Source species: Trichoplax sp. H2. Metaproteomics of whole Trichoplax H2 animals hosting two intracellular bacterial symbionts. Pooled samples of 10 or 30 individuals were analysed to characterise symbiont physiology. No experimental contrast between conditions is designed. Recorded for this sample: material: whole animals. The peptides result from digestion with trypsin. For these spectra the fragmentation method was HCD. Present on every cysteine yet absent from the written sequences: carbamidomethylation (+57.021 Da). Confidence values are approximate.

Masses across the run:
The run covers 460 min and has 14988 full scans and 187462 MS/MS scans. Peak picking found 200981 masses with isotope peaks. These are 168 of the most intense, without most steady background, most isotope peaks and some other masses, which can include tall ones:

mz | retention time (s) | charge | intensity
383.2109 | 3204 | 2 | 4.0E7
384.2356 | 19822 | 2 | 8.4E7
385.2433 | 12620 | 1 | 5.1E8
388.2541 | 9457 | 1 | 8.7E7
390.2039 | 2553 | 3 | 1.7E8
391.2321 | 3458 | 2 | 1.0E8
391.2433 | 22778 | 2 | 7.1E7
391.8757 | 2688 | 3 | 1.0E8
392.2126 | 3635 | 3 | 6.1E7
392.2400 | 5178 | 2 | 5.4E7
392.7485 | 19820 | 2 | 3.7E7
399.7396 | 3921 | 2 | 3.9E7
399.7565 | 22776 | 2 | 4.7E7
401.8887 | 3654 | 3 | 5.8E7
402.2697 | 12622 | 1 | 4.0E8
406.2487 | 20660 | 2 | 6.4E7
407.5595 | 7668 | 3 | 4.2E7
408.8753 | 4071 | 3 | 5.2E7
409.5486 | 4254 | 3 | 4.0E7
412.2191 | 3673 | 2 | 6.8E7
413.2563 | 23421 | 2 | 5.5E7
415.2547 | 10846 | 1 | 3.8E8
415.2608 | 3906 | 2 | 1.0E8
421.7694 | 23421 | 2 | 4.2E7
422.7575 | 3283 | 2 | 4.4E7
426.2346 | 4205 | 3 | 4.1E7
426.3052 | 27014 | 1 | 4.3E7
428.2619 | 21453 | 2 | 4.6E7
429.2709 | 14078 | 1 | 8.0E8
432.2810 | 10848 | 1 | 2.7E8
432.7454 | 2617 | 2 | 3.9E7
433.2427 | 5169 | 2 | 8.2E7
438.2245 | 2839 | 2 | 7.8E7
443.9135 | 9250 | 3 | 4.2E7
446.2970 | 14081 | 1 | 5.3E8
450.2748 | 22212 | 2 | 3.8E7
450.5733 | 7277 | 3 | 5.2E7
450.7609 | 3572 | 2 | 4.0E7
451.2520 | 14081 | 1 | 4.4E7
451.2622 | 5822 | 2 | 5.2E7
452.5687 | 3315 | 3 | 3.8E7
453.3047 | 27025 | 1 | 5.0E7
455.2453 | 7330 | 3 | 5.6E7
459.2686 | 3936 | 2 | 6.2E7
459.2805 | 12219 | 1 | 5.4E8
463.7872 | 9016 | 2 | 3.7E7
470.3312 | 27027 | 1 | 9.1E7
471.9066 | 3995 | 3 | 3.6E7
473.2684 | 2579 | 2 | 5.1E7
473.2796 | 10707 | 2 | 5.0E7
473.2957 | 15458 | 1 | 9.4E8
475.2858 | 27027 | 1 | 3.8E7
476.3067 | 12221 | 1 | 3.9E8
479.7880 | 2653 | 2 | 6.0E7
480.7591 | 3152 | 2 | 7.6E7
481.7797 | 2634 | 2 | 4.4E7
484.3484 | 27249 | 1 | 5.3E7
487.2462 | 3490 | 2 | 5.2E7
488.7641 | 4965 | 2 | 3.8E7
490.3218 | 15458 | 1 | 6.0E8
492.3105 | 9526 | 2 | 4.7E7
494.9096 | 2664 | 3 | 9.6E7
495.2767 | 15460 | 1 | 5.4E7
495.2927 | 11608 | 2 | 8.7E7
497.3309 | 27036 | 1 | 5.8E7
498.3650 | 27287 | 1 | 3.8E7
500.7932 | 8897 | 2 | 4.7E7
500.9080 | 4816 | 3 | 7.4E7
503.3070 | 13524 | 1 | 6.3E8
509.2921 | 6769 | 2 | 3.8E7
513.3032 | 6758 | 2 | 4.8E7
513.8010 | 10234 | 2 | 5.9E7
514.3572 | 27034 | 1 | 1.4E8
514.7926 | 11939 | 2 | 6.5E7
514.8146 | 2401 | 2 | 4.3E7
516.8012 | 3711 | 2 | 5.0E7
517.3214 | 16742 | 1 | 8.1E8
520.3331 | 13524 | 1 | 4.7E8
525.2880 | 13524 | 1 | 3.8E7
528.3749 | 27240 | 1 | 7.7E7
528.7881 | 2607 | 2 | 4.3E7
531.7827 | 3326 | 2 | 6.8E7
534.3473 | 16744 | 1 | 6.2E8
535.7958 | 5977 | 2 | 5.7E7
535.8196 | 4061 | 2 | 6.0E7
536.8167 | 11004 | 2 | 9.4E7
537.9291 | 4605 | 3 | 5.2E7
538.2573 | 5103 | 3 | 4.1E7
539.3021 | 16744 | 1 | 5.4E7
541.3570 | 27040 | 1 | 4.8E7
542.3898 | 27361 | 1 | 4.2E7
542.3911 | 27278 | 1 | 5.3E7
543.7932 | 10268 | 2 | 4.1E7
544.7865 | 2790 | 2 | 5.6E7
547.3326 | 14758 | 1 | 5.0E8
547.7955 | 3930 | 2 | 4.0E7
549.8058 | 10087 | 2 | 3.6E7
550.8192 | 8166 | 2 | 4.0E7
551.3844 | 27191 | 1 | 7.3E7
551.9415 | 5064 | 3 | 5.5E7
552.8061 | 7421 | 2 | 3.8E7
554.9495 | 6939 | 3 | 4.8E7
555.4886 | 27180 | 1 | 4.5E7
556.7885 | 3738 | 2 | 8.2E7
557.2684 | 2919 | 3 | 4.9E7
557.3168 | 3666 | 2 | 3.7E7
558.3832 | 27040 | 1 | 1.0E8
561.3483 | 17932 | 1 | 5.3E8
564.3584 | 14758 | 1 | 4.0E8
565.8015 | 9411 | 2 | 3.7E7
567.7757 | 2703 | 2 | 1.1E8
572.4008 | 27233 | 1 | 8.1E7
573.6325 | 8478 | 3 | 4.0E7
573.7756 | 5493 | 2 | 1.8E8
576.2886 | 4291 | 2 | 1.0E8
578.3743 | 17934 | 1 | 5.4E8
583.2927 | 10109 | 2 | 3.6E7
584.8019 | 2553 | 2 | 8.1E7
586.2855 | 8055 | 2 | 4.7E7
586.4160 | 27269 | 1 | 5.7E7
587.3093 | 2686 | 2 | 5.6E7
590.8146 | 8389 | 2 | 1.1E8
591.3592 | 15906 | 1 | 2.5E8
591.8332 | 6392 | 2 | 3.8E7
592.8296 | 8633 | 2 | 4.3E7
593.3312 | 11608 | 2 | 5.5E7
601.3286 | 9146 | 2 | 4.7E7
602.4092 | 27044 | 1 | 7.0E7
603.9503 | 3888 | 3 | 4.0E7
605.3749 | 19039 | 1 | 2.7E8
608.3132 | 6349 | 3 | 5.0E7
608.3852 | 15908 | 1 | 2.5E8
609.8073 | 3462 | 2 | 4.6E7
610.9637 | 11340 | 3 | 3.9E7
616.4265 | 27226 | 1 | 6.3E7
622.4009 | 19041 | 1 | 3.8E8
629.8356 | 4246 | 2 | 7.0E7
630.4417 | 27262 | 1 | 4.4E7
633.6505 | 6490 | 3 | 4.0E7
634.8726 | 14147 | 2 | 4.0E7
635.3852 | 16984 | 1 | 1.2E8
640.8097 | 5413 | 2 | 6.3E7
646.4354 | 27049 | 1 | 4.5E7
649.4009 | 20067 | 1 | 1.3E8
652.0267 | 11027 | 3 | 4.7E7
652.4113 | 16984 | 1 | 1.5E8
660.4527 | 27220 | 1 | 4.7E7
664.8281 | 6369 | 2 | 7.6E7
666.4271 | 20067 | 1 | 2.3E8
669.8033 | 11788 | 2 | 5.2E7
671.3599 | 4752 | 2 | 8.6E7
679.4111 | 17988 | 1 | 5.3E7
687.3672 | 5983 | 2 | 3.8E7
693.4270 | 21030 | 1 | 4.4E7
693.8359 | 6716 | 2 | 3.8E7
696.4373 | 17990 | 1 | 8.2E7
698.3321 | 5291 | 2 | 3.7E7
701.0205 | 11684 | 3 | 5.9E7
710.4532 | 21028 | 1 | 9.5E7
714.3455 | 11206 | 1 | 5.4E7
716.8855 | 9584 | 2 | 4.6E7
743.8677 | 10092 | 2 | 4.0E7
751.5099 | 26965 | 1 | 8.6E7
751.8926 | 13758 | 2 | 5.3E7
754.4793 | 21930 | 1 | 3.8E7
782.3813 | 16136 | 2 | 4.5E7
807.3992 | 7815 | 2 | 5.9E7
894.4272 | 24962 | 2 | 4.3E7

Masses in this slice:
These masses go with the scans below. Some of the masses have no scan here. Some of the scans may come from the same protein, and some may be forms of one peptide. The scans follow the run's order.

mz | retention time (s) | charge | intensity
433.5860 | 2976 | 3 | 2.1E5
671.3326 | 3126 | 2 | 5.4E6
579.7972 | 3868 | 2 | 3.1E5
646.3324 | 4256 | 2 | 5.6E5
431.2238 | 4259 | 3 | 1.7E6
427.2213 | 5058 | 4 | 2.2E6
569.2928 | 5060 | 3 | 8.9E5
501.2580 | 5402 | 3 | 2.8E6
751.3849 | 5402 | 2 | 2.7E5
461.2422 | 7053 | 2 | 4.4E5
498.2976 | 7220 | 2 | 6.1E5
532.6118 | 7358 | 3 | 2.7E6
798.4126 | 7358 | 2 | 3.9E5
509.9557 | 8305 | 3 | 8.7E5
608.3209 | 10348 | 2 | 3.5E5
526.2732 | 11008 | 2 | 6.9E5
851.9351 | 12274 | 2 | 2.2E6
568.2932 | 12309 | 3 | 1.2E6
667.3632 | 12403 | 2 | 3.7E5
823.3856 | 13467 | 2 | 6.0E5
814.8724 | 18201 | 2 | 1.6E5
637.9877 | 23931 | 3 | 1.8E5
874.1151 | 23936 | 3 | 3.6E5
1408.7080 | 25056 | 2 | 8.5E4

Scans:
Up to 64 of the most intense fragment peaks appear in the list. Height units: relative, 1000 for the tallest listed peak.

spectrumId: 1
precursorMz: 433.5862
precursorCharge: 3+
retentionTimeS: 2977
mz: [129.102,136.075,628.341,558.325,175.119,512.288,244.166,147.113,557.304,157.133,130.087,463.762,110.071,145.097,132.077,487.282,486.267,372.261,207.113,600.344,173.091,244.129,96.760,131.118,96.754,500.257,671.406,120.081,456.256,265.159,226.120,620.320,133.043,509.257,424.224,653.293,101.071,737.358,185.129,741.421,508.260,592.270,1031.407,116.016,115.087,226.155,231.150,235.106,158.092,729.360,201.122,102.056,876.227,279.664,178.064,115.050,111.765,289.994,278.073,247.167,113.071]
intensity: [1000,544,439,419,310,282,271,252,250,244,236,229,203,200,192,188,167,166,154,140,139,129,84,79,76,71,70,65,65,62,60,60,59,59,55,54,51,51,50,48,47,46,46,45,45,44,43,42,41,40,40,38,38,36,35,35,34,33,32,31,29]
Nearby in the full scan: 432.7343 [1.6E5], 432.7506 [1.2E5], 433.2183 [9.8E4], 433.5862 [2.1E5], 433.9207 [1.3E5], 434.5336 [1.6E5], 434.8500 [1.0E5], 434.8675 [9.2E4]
Explained peaks: 129.102 y1-H2O; 130.087 y1-NH3; 147.113 y1; 226.155 y2-H2O; 244.166 y2; 279.664 y5++; 372.261 y3; 486.267 b4; 487.282 y4; 557.304 b5; 558.325 y5; 600.344 a6; 628.341 b6; 671.406 y6; 741.421 b7
Peptide: LRTDAALADKPK - 99%

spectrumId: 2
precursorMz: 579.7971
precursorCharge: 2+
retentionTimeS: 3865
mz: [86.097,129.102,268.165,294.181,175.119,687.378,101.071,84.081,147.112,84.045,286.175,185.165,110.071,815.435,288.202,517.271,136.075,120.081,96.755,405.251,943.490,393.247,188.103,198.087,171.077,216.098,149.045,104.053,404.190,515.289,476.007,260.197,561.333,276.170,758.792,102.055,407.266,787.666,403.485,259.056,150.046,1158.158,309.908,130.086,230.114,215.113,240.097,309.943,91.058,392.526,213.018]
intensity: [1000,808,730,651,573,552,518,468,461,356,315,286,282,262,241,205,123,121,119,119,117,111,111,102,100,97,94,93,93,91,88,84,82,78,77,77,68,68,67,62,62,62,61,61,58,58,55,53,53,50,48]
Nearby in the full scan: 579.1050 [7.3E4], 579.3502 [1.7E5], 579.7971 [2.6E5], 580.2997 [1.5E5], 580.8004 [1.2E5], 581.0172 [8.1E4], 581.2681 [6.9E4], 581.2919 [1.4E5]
Explained peaks: 84.045 immonium Q-NH3; 86.097 immonium L/I; 101.071 immonium Q; 175.119 y1; 188.103 a2; 198.087 b2-H2O; 216.098 b2; 404.190 y3; 517.271 y4; 687.378 y6; 815.435 y7; 943.490 y8
Peptide: NTQQGLLNDR - 99%

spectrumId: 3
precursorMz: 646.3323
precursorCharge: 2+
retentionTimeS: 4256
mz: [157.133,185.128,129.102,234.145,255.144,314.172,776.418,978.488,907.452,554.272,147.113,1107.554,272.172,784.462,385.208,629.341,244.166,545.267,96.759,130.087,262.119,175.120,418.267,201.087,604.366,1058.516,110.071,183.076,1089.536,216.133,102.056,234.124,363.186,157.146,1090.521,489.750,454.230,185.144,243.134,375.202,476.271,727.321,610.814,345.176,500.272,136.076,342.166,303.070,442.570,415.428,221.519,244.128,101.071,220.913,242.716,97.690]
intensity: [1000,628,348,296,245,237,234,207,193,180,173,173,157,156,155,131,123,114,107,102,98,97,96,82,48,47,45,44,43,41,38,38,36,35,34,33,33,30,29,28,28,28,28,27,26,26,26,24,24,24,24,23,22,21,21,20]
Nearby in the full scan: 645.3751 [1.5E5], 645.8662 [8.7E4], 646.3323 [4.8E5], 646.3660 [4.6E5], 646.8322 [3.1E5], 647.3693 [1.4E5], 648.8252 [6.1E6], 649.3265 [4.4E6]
Explained peaks: 102.056 immonium E; 129.102 y1-H2O; 130.087 y1-NH3; 147.113 y1; 157.133 a2; 183.076 int. EA-H2O; 185.128 b2; 201.087 int. EA; 216.133 y2-H2O; 234.145 y2; 243.134 int. IE; 244.128 int. DK; 314.172 b3; 345.176 y3-H2O; 363.186 y3; 385.208 b4; 454.230 y8++; 476.271 y4; 489.750 y9++; 545.267 y10-H2O++; 554.272 y10++; 604.366 y5; 610.814 y11++; 776.418 y7; 907.452 y8; 978.488 y9; 1058.516 b10
Peptide: AIEAMGDKIESK - 99%

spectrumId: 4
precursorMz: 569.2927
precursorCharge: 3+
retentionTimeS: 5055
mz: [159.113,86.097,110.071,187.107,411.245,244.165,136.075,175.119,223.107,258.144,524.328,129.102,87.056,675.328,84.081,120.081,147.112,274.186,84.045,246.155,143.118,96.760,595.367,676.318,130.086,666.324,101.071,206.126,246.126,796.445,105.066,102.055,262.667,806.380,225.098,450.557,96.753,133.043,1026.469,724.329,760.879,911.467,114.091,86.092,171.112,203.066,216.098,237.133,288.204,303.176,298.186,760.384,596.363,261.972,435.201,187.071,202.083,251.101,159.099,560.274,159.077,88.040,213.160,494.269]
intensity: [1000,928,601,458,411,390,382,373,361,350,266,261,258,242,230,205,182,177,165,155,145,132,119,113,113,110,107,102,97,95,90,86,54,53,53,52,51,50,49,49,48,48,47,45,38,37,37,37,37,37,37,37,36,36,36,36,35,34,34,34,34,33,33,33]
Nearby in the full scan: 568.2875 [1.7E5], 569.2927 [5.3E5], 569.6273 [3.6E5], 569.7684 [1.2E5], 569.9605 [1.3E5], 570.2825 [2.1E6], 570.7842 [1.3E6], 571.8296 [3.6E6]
Explained peaks: 86.097 immonium L/I; 87.056 immonium N; 88.040 immonium D; 110.071 immonium H; 143.118 int. VA-CO; 159.113 a2; 171.112 int. VA; 175.119 y1; 187.107 b2; 202.083 int. SN; 203.066 int. SD; 206.126 y3++; 225.098 int. HS; 237.133 int. VH; 258.144 b3; 262.667 y4++; 274.186 y2; 298.186 y5++; 411.245 y3; 494.269 b5; 524.328 y4; 595.367 y5; 666.324 y12-H2O++; 675.328 y12++; 760.384 y14++; 760.879 y14++ 13C; 796.445 y7; 911.467 y8
Peptide: SVAVHSDVDSNALHVR - 99%

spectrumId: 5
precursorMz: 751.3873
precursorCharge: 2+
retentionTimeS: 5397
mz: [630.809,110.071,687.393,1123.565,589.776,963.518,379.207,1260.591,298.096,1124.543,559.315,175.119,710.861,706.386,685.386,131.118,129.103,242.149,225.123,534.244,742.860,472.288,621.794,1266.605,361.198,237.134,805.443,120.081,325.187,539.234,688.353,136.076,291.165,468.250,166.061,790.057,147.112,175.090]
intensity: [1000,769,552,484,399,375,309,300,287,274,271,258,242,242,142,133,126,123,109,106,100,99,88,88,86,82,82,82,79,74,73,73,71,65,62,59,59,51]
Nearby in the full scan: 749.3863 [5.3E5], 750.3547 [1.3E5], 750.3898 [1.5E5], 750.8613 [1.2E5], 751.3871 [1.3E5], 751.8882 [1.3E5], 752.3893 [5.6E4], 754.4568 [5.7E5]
Explained peaks: 110.071 immonium H; 120.081 immonium F; 175.119 y1; 225.123 b2-NH3; 242.149 b2; 298.096 int. HC; 361.198 b3-H2O; 379.207 b3; 472.288 y4; 539.234 b4; 559.315 y5; 621.794 y11-H2O++; 630.809 y11++; 706.386 y6; 742.860 p-NH3++; 805.443 y7; 963.518 y9; 1123.565 y10; 1260.591 y11
Peptide: IQHCGTVFSPTVR - 90%

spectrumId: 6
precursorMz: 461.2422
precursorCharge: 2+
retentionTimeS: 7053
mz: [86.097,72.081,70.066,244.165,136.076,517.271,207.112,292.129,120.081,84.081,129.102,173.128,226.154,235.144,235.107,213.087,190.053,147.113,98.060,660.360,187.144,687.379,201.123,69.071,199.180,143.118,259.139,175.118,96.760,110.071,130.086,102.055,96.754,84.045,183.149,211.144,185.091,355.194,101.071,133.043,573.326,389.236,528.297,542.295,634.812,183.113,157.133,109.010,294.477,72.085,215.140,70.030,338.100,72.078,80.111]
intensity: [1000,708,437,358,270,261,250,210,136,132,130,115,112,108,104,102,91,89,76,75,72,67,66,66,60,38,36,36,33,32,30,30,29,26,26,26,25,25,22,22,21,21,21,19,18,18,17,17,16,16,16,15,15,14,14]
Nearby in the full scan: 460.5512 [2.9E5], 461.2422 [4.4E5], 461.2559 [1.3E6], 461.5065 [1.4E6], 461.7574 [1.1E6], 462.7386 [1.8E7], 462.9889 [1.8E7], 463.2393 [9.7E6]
Explained peaks: 70.066 immonium P; 86.097 immonium L/I; 120.081 immonium F; 175.118 y1; 183.149 int. LP-CO; 185.091 int. PS; 207.112 a2; 211.144 int. LP; 235.107 b2; 259.139 y5++; 292.129 b3; 355.194 int. GLPS; 517.271 y5; 687.379 y7
Peptide: SFGLPSTGR - 75%

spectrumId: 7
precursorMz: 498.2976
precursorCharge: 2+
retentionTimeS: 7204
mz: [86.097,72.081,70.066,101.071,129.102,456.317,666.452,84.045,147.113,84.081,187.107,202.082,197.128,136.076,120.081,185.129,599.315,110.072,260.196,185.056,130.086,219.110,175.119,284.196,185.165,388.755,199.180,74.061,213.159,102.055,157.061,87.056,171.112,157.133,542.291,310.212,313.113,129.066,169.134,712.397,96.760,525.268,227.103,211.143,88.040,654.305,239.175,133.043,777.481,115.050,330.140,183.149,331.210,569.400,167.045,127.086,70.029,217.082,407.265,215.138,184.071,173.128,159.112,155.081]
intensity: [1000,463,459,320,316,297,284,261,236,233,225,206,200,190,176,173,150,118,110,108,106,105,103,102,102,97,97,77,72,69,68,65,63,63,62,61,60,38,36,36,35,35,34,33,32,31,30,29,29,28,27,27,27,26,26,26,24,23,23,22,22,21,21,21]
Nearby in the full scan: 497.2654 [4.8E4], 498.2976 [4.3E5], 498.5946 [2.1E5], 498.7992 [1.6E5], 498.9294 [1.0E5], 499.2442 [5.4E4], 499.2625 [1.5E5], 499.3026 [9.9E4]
Explained peaks: 70.066 immonium P; 72.081 immonium V; 84.045 immonium Q-NH3; 84.081 immonium K-NH3; 86.097 immonium L/I; 87.056 immonium N; 101.071 immonium Q; 129.102 y1-H2O; 130.086 y1-NH3; 147.113 y1; 169.134 int. PV-CO; 183.149 int. PL-CO; 184.071 b2-H2O; 185.056 b2-NH3; 185.165 int. VL-CO; 197.128 int. PV; 202.082 b2; 211.143 int. PL; 213.159 int. VL; 260.196 y2; 310.212 int. LPV; 313.113 b3-NH3; 330.140 b3; 407.265 int. PLPV; 456.317 y4; 569.400 y5; 666.452 y6; 777.481 y7-NH3
Peptide: SNQPLPVLK - 99%

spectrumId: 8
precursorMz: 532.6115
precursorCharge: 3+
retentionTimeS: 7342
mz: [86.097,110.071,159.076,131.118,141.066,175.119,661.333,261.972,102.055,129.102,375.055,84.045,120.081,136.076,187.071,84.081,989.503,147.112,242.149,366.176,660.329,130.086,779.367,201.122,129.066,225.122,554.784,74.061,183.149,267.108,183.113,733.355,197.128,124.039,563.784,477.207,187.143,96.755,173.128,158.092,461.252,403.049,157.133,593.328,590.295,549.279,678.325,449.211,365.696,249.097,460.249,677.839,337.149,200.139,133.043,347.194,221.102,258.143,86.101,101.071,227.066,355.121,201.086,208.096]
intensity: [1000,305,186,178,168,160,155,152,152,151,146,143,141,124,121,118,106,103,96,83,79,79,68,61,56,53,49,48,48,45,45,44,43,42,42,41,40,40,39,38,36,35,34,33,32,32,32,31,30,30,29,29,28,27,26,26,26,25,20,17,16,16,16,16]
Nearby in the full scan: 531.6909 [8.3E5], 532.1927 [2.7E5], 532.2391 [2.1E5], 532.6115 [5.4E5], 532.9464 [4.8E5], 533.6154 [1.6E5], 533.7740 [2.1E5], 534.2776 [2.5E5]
Explained peaks: 74.061 immonium T; 84.045 immonium E-H2O; 86.097 immonium L/I; 101.071 immonium Q; 102.055 immonium E; 110.071 immonium H; 133.043 immonium C(cam); 158.092 y1-NH3; 175.119 y1; 225.122 b2-NH3; 242.149 b2; 366.176 int. VEH; 549.279 y4; 554.784 y9-H2O++; 563.784 y9++; 590.295 b5-NH3; 677.839 y11++; 678.325 y5; 733.355 y12-NH3++; 779.367 y6; 989.503 y8
Peptide: LQVEHPITECITR - 99%

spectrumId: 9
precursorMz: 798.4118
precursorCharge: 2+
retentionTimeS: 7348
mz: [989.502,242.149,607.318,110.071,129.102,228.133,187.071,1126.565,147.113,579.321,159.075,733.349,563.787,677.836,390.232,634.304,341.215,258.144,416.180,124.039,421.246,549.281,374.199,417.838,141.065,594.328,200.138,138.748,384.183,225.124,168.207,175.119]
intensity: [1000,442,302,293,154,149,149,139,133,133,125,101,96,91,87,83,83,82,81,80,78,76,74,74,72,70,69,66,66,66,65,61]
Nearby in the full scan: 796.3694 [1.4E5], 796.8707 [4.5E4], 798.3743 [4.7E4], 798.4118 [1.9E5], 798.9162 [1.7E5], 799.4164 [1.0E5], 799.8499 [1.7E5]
The same neutral mass as scan 8, in a different charge state and at about the same time. Shared peaks include scan 8's b2, y1, y4, y8, y9++ and y11++.
Explained peaks: 110.071 immonium H; 175.119 y1; 200.138 int. QV-CO; 225.124 b2-NH3; 228.133 int. QV; 242.149 b2; 341.215 b3; 549.281 y4; 563.787 y9++; 579.321 a5; 607.318 b5; 677.836 y11++; 733.349 y12-NH3++; 989.502 y8; 1126.565 y9
Peptide: LQVEHPITECITR - 99%

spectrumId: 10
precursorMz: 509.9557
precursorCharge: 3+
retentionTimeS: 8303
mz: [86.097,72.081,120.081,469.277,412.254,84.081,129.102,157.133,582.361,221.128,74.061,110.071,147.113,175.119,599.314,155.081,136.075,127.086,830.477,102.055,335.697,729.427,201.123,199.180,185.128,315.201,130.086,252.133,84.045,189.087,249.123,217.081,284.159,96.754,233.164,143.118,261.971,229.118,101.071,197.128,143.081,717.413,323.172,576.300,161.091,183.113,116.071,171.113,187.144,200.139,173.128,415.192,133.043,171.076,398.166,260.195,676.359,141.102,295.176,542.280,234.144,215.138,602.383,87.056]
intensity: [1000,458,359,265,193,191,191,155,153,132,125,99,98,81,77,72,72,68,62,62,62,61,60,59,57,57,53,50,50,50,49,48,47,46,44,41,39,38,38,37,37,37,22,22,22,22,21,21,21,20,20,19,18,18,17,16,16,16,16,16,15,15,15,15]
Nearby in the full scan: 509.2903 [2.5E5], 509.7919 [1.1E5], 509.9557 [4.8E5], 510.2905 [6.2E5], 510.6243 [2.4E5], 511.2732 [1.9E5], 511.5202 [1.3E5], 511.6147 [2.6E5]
Explained peaks: 72.081 immonium V; 74.061 y1++; 84.081 immonium K-NH3; 86.097 immonium L/I; 87.056 immonium N; 120.081 immonium F; 127.086 int. GP-CO; 129.102 y1-H2O; 130.086 y1-NH3; 143.118 int. IG-CO; 147.113 y1; 155.081 int. GP; 157.133 a2; 171.113 int. IG; 185.128 b2; 200.139 y2-H2O; 201.123 y2-NH3; 221.128 int. TF-CO; 249.123 int. TF; 252.133 int. GPP; 315.201 y3; 323.172 int. GPPA; 412.254 y4; 415.192 int. KDNG; 469.277 y5; 582.361 y6; 599.314 b6; 729.427 y7; 830.477 y8
Peptide: ALKDNGVTFIGPPAK - 99%

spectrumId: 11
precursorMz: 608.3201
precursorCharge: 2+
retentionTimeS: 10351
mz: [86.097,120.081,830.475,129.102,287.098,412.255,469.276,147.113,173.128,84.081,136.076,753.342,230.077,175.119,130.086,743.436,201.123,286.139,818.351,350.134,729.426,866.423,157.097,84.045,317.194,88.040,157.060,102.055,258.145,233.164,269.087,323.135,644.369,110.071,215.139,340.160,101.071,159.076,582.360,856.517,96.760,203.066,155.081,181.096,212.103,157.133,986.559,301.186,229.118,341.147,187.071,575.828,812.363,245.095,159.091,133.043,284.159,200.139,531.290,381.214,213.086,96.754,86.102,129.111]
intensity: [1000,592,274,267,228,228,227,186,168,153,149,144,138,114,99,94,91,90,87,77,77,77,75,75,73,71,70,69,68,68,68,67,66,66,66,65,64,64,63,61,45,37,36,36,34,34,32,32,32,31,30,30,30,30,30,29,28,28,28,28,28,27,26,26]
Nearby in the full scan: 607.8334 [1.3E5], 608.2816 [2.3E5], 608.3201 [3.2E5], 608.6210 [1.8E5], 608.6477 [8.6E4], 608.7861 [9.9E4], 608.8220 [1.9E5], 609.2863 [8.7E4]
Against scan 10, the neutral mass is about 312.22 Da lighter. Recurring here: that scan's y1, y4, y5, y6, y7 and y8. Moved by the same mass: scan 10's b6 to 287.098 (b3 here).
Explained peaks: 84.081 immonium K-NH3; 86.097 immonium L/I; 88.040 a1; 120.081 immonium F; 129.102 y1-H2O; 130.086 y1-NH3; 147.113 y1; 155.081 int. GP; 157.097 int. GV; 200.139 y2-H2O; 201.123 y2-NH3; 230.077 b2; 258.145 int. GVT; 269.087 b3-H2O; 287.098 b3; 412.255 y4; 469.276 y5; 582.360 y6; 729.426 y7; 830.475 y8; 986.559 y10
Peptide: DNGVTFIGPPAK - 99%

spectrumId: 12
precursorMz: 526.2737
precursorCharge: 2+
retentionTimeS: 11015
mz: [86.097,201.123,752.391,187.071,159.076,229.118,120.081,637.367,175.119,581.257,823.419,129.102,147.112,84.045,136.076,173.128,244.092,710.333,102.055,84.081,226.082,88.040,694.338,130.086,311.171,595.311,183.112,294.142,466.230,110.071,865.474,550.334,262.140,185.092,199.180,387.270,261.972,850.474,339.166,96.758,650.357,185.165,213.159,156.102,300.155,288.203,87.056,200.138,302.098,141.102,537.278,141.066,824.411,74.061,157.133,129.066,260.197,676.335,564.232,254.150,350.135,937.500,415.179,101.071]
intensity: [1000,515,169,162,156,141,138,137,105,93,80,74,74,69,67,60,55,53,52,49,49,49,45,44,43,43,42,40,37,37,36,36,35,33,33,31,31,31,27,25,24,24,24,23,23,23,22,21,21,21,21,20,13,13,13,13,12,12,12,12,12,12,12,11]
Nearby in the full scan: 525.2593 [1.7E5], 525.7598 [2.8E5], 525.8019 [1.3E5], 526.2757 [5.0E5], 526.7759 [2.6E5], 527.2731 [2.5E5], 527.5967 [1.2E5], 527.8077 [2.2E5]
Explained peaks: 86.097 immonium L/I; 88.040 a1; 136.076 immonium Y; 159.076 a2; 175.119 y1; 185.165 int. VI-CO; 187.071 b2; 201.123 int. LD-CO; 213.159 int. VI; 229.118 int. LD; 288.203 y2; 300.155 b3; 387.270 y3; 415.179 b4; 550.334 y4; 637.367 y5; 752.391 y6; 865.474 y7
Peptide: DALDSYVIR - 99%

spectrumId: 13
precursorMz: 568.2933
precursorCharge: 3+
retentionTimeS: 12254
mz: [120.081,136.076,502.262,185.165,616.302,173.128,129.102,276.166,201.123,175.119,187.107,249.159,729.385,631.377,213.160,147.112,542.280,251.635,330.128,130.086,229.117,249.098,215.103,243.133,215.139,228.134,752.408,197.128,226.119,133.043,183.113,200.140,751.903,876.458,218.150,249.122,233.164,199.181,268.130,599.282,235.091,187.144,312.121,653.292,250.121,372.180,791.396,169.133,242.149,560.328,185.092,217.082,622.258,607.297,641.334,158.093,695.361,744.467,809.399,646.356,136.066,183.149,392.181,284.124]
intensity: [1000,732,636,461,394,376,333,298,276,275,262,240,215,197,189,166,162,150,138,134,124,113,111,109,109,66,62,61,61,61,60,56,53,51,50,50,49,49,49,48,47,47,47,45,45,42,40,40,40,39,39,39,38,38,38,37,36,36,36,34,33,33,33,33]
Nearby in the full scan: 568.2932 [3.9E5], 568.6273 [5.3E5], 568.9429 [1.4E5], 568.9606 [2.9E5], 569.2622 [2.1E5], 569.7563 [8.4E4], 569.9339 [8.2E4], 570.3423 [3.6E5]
Explained peaks: 120.081 immonium F; 158.093 y1-NH3; 175.119 y1; 185.092 int. PS; 185.165 a2; 200.140 int. LN-CO; 213.160 b2; 215.139 int. IE-CO; 228.134 int. LN; 243.133 int. IE; 249.122 int. TF; 251.635 y4++; 276.166 y2; 312.121 int. EEA-H2O; 330.128 int. EEA; 502.262 y4; 542.280 b5; 599.282 y5-NH3; 616.302 y5; 729.385 y6; 809.399 b8-H2O; 876.458 y7
Peptide: VIEEAPSTFLNPETR - 99%

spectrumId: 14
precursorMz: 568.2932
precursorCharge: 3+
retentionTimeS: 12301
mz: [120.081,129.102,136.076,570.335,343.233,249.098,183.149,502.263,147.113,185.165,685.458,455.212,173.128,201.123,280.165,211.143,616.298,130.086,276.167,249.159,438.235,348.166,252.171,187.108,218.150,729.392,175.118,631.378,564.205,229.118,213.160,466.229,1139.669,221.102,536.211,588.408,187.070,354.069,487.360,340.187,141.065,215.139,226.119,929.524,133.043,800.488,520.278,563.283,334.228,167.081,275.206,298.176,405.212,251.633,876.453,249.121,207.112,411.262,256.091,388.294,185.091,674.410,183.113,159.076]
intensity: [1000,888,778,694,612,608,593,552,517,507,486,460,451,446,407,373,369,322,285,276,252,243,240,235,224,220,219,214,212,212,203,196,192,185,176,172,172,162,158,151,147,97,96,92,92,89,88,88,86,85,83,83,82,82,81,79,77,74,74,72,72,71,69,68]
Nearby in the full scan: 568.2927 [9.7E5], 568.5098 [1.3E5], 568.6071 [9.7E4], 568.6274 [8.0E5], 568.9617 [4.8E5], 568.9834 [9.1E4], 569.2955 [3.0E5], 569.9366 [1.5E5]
The same precursor as scan 13. The peaks in common include that scan's b2, y1, y2, y4, y4++, y5, y6 and y7.
Explained peaks: 120.081 immonium F; 175.118 y1; 185.165 a2; 213.160 b2; 251.633 y4++; 276.167 y2; 405.212 y3; 502.263 y4; 616.298 y5; 729.392 y6; 876.453 y7
Peptide: VIEEAPSTFLNPETR - 99%

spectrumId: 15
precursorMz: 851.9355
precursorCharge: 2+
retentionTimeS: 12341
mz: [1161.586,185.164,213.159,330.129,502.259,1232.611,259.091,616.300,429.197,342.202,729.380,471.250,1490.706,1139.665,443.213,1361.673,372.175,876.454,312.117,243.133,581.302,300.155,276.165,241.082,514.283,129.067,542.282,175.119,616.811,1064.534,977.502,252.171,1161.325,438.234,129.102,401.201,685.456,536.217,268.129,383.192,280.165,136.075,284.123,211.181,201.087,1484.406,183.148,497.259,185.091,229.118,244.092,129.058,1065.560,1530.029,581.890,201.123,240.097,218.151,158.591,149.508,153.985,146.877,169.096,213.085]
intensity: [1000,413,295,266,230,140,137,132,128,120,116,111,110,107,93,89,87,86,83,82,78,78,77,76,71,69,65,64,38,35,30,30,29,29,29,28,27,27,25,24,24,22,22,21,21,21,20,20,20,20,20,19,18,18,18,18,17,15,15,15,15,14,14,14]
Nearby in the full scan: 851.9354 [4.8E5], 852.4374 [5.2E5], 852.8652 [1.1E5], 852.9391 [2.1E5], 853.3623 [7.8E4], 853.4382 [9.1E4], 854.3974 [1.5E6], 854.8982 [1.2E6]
Same neutral mass as scan 14, at another charge. Recurring here: that scan's b2, y1, y2, y4, y5, y6 and y7.
Explained peaks: 169.096 int. AP; 175.119 y1; 185.091 int. PS; 185.164 a2; 201.087 int. EA; 213.159 b2; 241.082 int. EE-H2O; 243.133 int. IE; 259.091 int. EE; 276.165 y2; 312.117 int. EEA-H2O; 330.129 int. EEA; 342.202 b3; 372.175 int. IEE; 443.213 int. IEEA; 471.250 b4; 502.259 y4; 514.283 a5; 542.282 b5; 581.302 y10++; 616.300 y5; 616.811 y11++; 729.380 y6; 876.454 y7; 977.502 y8; 1064.534 y9; 1161.586 y10; 1232.611 y11; 1361.673 y12; 1490.706 y13
Peptide: VIEEAPSTFLNPETR - 99%

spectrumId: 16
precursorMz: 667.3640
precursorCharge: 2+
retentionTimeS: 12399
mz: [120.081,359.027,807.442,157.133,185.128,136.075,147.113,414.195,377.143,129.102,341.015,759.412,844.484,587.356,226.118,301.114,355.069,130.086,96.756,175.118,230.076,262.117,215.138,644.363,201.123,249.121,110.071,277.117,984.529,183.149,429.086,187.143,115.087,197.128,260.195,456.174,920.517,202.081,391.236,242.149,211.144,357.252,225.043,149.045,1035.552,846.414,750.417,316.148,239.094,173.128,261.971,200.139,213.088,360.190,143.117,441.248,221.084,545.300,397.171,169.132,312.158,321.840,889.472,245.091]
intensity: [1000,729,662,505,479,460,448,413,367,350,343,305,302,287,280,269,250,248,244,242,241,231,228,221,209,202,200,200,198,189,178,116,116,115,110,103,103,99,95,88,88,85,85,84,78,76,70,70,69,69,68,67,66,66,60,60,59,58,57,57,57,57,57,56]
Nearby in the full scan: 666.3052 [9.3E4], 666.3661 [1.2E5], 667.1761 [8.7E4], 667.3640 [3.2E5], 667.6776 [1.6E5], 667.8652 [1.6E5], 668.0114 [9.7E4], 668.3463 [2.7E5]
Explained peaks: 129.102 y1-H2O; 130.086 y1-NH3; 136.075 immonium Y; 147.113 y1; 157.133 a2; 185.128 b2; 260.195 y2; 301.114 int. AND; 360.190 int. YPV; 391.236 y3; 397.171 b4-NH3; 414.195 b4; 441.248 int. PVMI; 587.356 y5; 750.417 y6; 807.442 y7; 920.517 y8; 1035.552 y9
Peptide: IANDIGYPVMIK - 99%

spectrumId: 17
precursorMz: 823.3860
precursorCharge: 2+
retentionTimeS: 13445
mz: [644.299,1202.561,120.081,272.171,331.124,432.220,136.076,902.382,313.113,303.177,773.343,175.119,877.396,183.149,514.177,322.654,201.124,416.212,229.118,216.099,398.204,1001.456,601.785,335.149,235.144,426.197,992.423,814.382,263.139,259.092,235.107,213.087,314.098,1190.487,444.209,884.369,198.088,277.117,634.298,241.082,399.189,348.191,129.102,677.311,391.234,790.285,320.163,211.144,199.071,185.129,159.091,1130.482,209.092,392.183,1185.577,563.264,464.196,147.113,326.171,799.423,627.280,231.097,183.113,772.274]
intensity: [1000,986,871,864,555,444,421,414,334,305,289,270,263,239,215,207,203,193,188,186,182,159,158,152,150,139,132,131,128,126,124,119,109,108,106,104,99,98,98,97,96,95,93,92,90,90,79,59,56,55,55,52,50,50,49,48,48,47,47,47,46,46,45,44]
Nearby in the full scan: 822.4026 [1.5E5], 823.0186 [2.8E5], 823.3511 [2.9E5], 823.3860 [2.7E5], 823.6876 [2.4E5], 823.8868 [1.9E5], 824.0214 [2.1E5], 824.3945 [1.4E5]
Explained peaks: 159.091 immonium W; 175.119 y1; 198.088 b2-H2O; 199.071 b2-NH3; 216.099 b2; 313.113 b3-H2O; 314.098 b3-NH3; 326.171 int. DIP; 331.124 b3; 335.149 y2; 416.212 a4; 426.197 b4-H2O; 444.209 b4; 464.196 y3; 563.264 y4; 601.785 y10++; 634.298 y5; 814.382 p-H2O++; 877.396 y7; 992.423 y8; 1202.561 y10
Peptide: QSDIPIDGWAVECR - 99%
Likely also present: YVGVEEPDGEDFEVEEPDEGAR/3 at m/z 823.02, with 263.139 b2; 303.177 y3; 320.163 b3; 432.220 y4; 644.299 y6; 677.311 b6; 773.343 y7; 902.382 y8; 1001.456 y9; 1190.487 b11

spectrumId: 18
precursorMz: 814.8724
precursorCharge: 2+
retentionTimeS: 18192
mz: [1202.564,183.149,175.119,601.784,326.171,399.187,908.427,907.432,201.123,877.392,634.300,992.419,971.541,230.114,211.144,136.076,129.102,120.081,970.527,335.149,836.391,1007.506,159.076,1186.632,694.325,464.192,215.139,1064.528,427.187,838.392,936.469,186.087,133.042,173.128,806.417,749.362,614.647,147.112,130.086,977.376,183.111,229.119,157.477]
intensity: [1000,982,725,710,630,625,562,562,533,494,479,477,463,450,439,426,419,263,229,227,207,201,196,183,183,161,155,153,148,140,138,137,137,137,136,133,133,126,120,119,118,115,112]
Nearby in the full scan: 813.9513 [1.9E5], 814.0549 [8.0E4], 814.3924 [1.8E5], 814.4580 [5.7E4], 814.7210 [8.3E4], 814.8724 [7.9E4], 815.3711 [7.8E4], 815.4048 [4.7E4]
Relative to scan 17, this peptide measures about 17.03 Da lighter. Shared peaks include scan 17's y1, y2, y3, y5, y7, y8, y10 and y10++. Shifted by that mass: that scan's b4 to 427.187.
Explained peaks: 133.042 immonium C(cam); 175.119 y1; 326.171 int. DIP; 335.149 y2; 399.187 a4; 427.187 b4; 464.192 y3; 601.784 y10++; 634.300 y5; 877.392 y7; 992.419 y8; 1202.564 y10
Peptide: [-17.0265]-QSDIPIDGWAVECR - 99%
Likely also present: HVGDLGNIEANEQGVASINMTDR/3 at m/z 814.05, with 749.362 y6; 806.417 b8; 836.391 y7; 907.432 y8

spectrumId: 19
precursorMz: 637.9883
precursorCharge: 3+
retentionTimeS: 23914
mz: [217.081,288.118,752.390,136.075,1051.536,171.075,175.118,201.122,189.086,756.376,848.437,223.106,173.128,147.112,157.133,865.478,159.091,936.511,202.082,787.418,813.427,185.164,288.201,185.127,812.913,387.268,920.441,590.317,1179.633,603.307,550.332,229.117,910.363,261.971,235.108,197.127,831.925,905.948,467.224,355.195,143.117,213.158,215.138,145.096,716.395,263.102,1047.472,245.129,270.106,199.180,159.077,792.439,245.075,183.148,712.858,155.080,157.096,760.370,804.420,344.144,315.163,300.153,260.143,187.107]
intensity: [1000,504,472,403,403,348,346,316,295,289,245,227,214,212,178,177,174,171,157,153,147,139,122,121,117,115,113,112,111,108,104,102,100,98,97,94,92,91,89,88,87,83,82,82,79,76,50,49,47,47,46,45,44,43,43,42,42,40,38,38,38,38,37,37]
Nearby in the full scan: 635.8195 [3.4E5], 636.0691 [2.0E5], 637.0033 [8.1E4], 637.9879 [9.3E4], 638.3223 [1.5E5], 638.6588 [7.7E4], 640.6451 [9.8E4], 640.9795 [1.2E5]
Compared with scan 12, this peptide measures about 860.41 Da heavier. Recurring here: that scan's y1, y2, y3, y4, y6 and y7. Moved by the same mass: that scan's b2 to 1047.472 (b10 here).
Explained peaks: 136.075 immonium Y; 157.133 int. AL-CO; 173.128 int. LS-CO; 175.118 y1; 185.127 int. AL; 185.164 int. VI-CO; 189.086 a2; 201.122 int. LS; 202.082 int. SN; 213.158 int. VI; 217.081 b2; 229.117 int. LD; 260.143 int. MK; 270.106 b3-H2O; 288.118 b3; 288.201 y2; 300.153 int. DAL; 315.163 int. LSN; 387.268 y3; 550.332 y4; 590.317 y10++; 712.858 y12++; 752.390 y6; 756.376 y13++; 812.913 y14++; 848.437 y15++; 865.478 y7; 905.948 y16++; 936.511 y8; 1047.472 b10; 1051.536 y9; 1179.633 y10
Peptide: TDALSNMKDALDSYVIR - 99%

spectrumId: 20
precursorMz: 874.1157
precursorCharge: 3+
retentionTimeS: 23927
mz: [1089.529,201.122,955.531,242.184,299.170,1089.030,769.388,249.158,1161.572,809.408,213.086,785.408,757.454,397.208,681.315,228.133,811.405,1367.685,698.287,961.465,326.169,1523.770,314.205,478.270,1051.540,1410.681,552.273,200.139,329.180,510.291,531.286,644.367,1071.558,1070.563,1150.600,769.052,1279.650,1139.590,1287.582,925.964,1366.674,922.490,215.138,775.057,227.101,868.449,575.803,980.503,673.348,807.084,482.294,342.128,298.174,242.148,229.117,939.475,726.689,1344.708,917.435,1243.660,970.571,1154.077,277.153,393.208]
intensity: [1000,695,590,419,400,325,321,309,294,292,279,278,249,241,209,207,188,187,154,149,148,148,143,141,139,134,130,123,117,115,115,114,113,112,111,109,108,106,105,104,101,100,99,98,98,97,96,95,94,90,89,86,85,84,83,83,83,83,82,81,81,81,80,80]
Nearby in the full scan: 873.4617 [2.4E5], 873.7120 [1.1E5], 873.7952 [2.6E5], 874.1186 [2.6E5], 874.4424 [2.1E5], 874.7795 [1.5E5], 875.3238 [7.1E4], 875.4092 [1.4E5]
Explained peaks: 299.170 b3; 868.449 y15++; 925.964 y16++; 980.503 y8; 1161.572 y20++; 1279.650 b12-H2O; 1410.681 y12; 1523.770 y13
Peptide: AVQPTSWDLVISVEDKEYNVTAR - 90%

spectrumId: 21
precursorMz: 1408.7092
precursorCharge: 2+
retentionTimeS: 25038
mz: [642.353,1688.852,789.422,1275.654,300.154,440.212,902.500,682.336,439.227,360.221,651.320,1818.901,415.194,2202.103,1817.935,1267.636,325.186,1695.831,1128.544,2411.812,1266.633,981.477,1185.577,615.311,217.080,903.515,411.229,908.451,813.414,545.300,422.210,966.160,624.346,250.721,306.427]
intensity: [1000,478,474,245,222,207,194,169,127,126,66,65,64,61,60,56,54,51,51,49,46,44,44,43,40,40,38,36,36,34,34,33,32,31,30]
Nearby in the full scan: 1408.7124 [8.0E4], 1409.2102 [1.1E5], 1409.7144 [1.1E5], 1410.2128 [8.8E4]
Explained peaks: 300.154 b3; 325.186 int. PLN; 360.221 y4; 439.227 int. PGGAGV; 440.212 int. PLND; 545.300 y7; 642.353 y8; 682.336 int. PLNDLE; 789.422 y9; 902.500 y10; 1128.544 b10; 1185.577 y23++; 1688.852 y17
Peptide: GEIFPLNDLEPENFDAIIFPGGAGVGK - 90%

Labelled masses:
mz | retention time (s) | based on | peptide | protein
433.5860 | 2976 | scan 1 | LRTDAALADKPK | PH domain-containing protein (B3RUJ9)
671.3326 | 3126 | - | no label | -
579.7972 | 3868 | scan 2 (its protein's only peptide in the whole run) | NTQQGLLNDR | Uncharacterized protein (B3S6C8) (rests on one peptide)
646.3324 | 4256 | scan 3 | AIEAMGDKIESK | Propionyl-CoA carboxylase alpha chain, mitochondrial (B3RM07)
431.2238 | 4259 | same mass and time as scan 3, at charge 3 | AIEAMGDKIESK | Propionyl-CoA carboxylase alpha chain, mitochondrial (B3RM07)
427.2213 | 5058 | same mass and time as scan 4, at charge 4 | SVAVHSDVDSNALHVR | Propionyl-CoA carboxylase alpha chain, mitochondrial (B3RM07)
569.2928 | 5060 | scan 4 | SVAVHSDVDSNALHVR | Propionyl-CoA carboxylase alpha chain, mitochondrial (B3RM07)
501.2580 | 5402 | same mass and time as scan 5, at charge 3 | IQHCGTVFSPTVR | Propionyl-CoA carboxylase alpha chain, mitochondrial (B3RM07)
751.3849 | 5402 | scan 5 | IQHCGTVFSPTVR | Propionyl-CoA carboxylase alpha chain, mitochondrial (B3RM07)
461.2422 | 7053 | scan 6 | SFGLPSTGR (uncertain) | Propionyl-CoA carboxylase alpha chain, mitochondrial (B3RM07), if the peptide is right
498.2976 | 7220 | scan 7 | SNQPLPVLK | PH domain-containing protein (B3RUJ9)
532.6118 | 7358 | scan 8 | LQVEHPITECITR | Propionyl-CoA carboxylase alpha chain, mitochondrial (B3RM07)
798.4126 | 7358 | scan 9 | LQVEHPITECITR | Propionyl-CoA carboxylase alpha chain, mitochondrial (B3RM07)
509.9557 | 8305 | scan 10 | ALKDNGVTFIGPPAK | Propionyl-CoA carboxylase alpha chain, mitochondrial (B3RM07)
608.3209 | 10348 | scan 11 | DNGVTFIGPPAK | Propionyl-CoA carboxylase alpha chain, mitochondrial (B3RM07)
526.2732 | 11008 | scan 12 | DALDSYVIR | Propionyl-CoA carboxylase alpha chain, mitochondrial (B3RM07)
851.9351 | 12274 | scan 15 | VIEEAPSTFLNPETR | Propionyl-CoA carboxylase alpha chain, mitochondrial (B3RM07)
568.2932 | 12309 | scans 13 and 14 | VIEEAPSTFLNPETR | Propionyl-CoA carboxylase alpha chain, mitochondrial (B3RM07)
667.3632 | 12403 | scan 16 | IANDIGYPVMIK | Propionyl-CoA carboxylase alpha chain, mitochondrial (B3RM07)
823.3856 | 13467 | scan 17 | QSDIPIDGWAVECR | Propionyl-CoA carboxylase alpha chain, mitochondrial (B3RM07)
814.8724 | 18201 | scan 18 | [-17.0265]-QSDIPIDGWAVECR | Propionyl-CoA carboxylase alpha chain, mitochondrial (B3RM07)
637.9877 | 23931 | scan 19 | TDALSNMKDALDSYVIR | Propionyl-CoA carboxylase alpha chain, mitochondrial (B3RM07)
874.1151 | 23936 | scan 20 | AVQPTSWDLVISVEDKEYNVTAR | Propionyl-CoA carboxylase alpha chain, mitochondrial (B3RM07)
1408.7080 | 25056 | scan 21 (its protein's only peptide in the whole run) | GEIFPLNDLEPENFDAIIFPGGAGVGK | DJ-1/PfpI domain-containing protein (B3S2V9) (rests on one peptide)

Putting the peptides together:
- Scans 1 and 7: 2 peptides of PH domain-containing protein (TRIADDRAFT_23934, B3RUJ9, Trichoplax adhaerens). These scans cover residues 339-350 and 359-367 of its 1120 residues.
- Scans 3, 4, 5, 8, 9, 10, 11, 12, 13, 14, 15, 16, 17, 18, 19 and 20: 12 peptides of Propionyl-CoA carboxylase alpha chain, mitochondrial (TRIADDRAFT_49717, B3RM07, Trichoplax adhaerens). These scans cover residues 55-70, 121-147, 174-185, 265-279, 320-332, 352-365, 426-442, 519-541 and 592-604 of its 693 residues. Scan 6 may belong here too.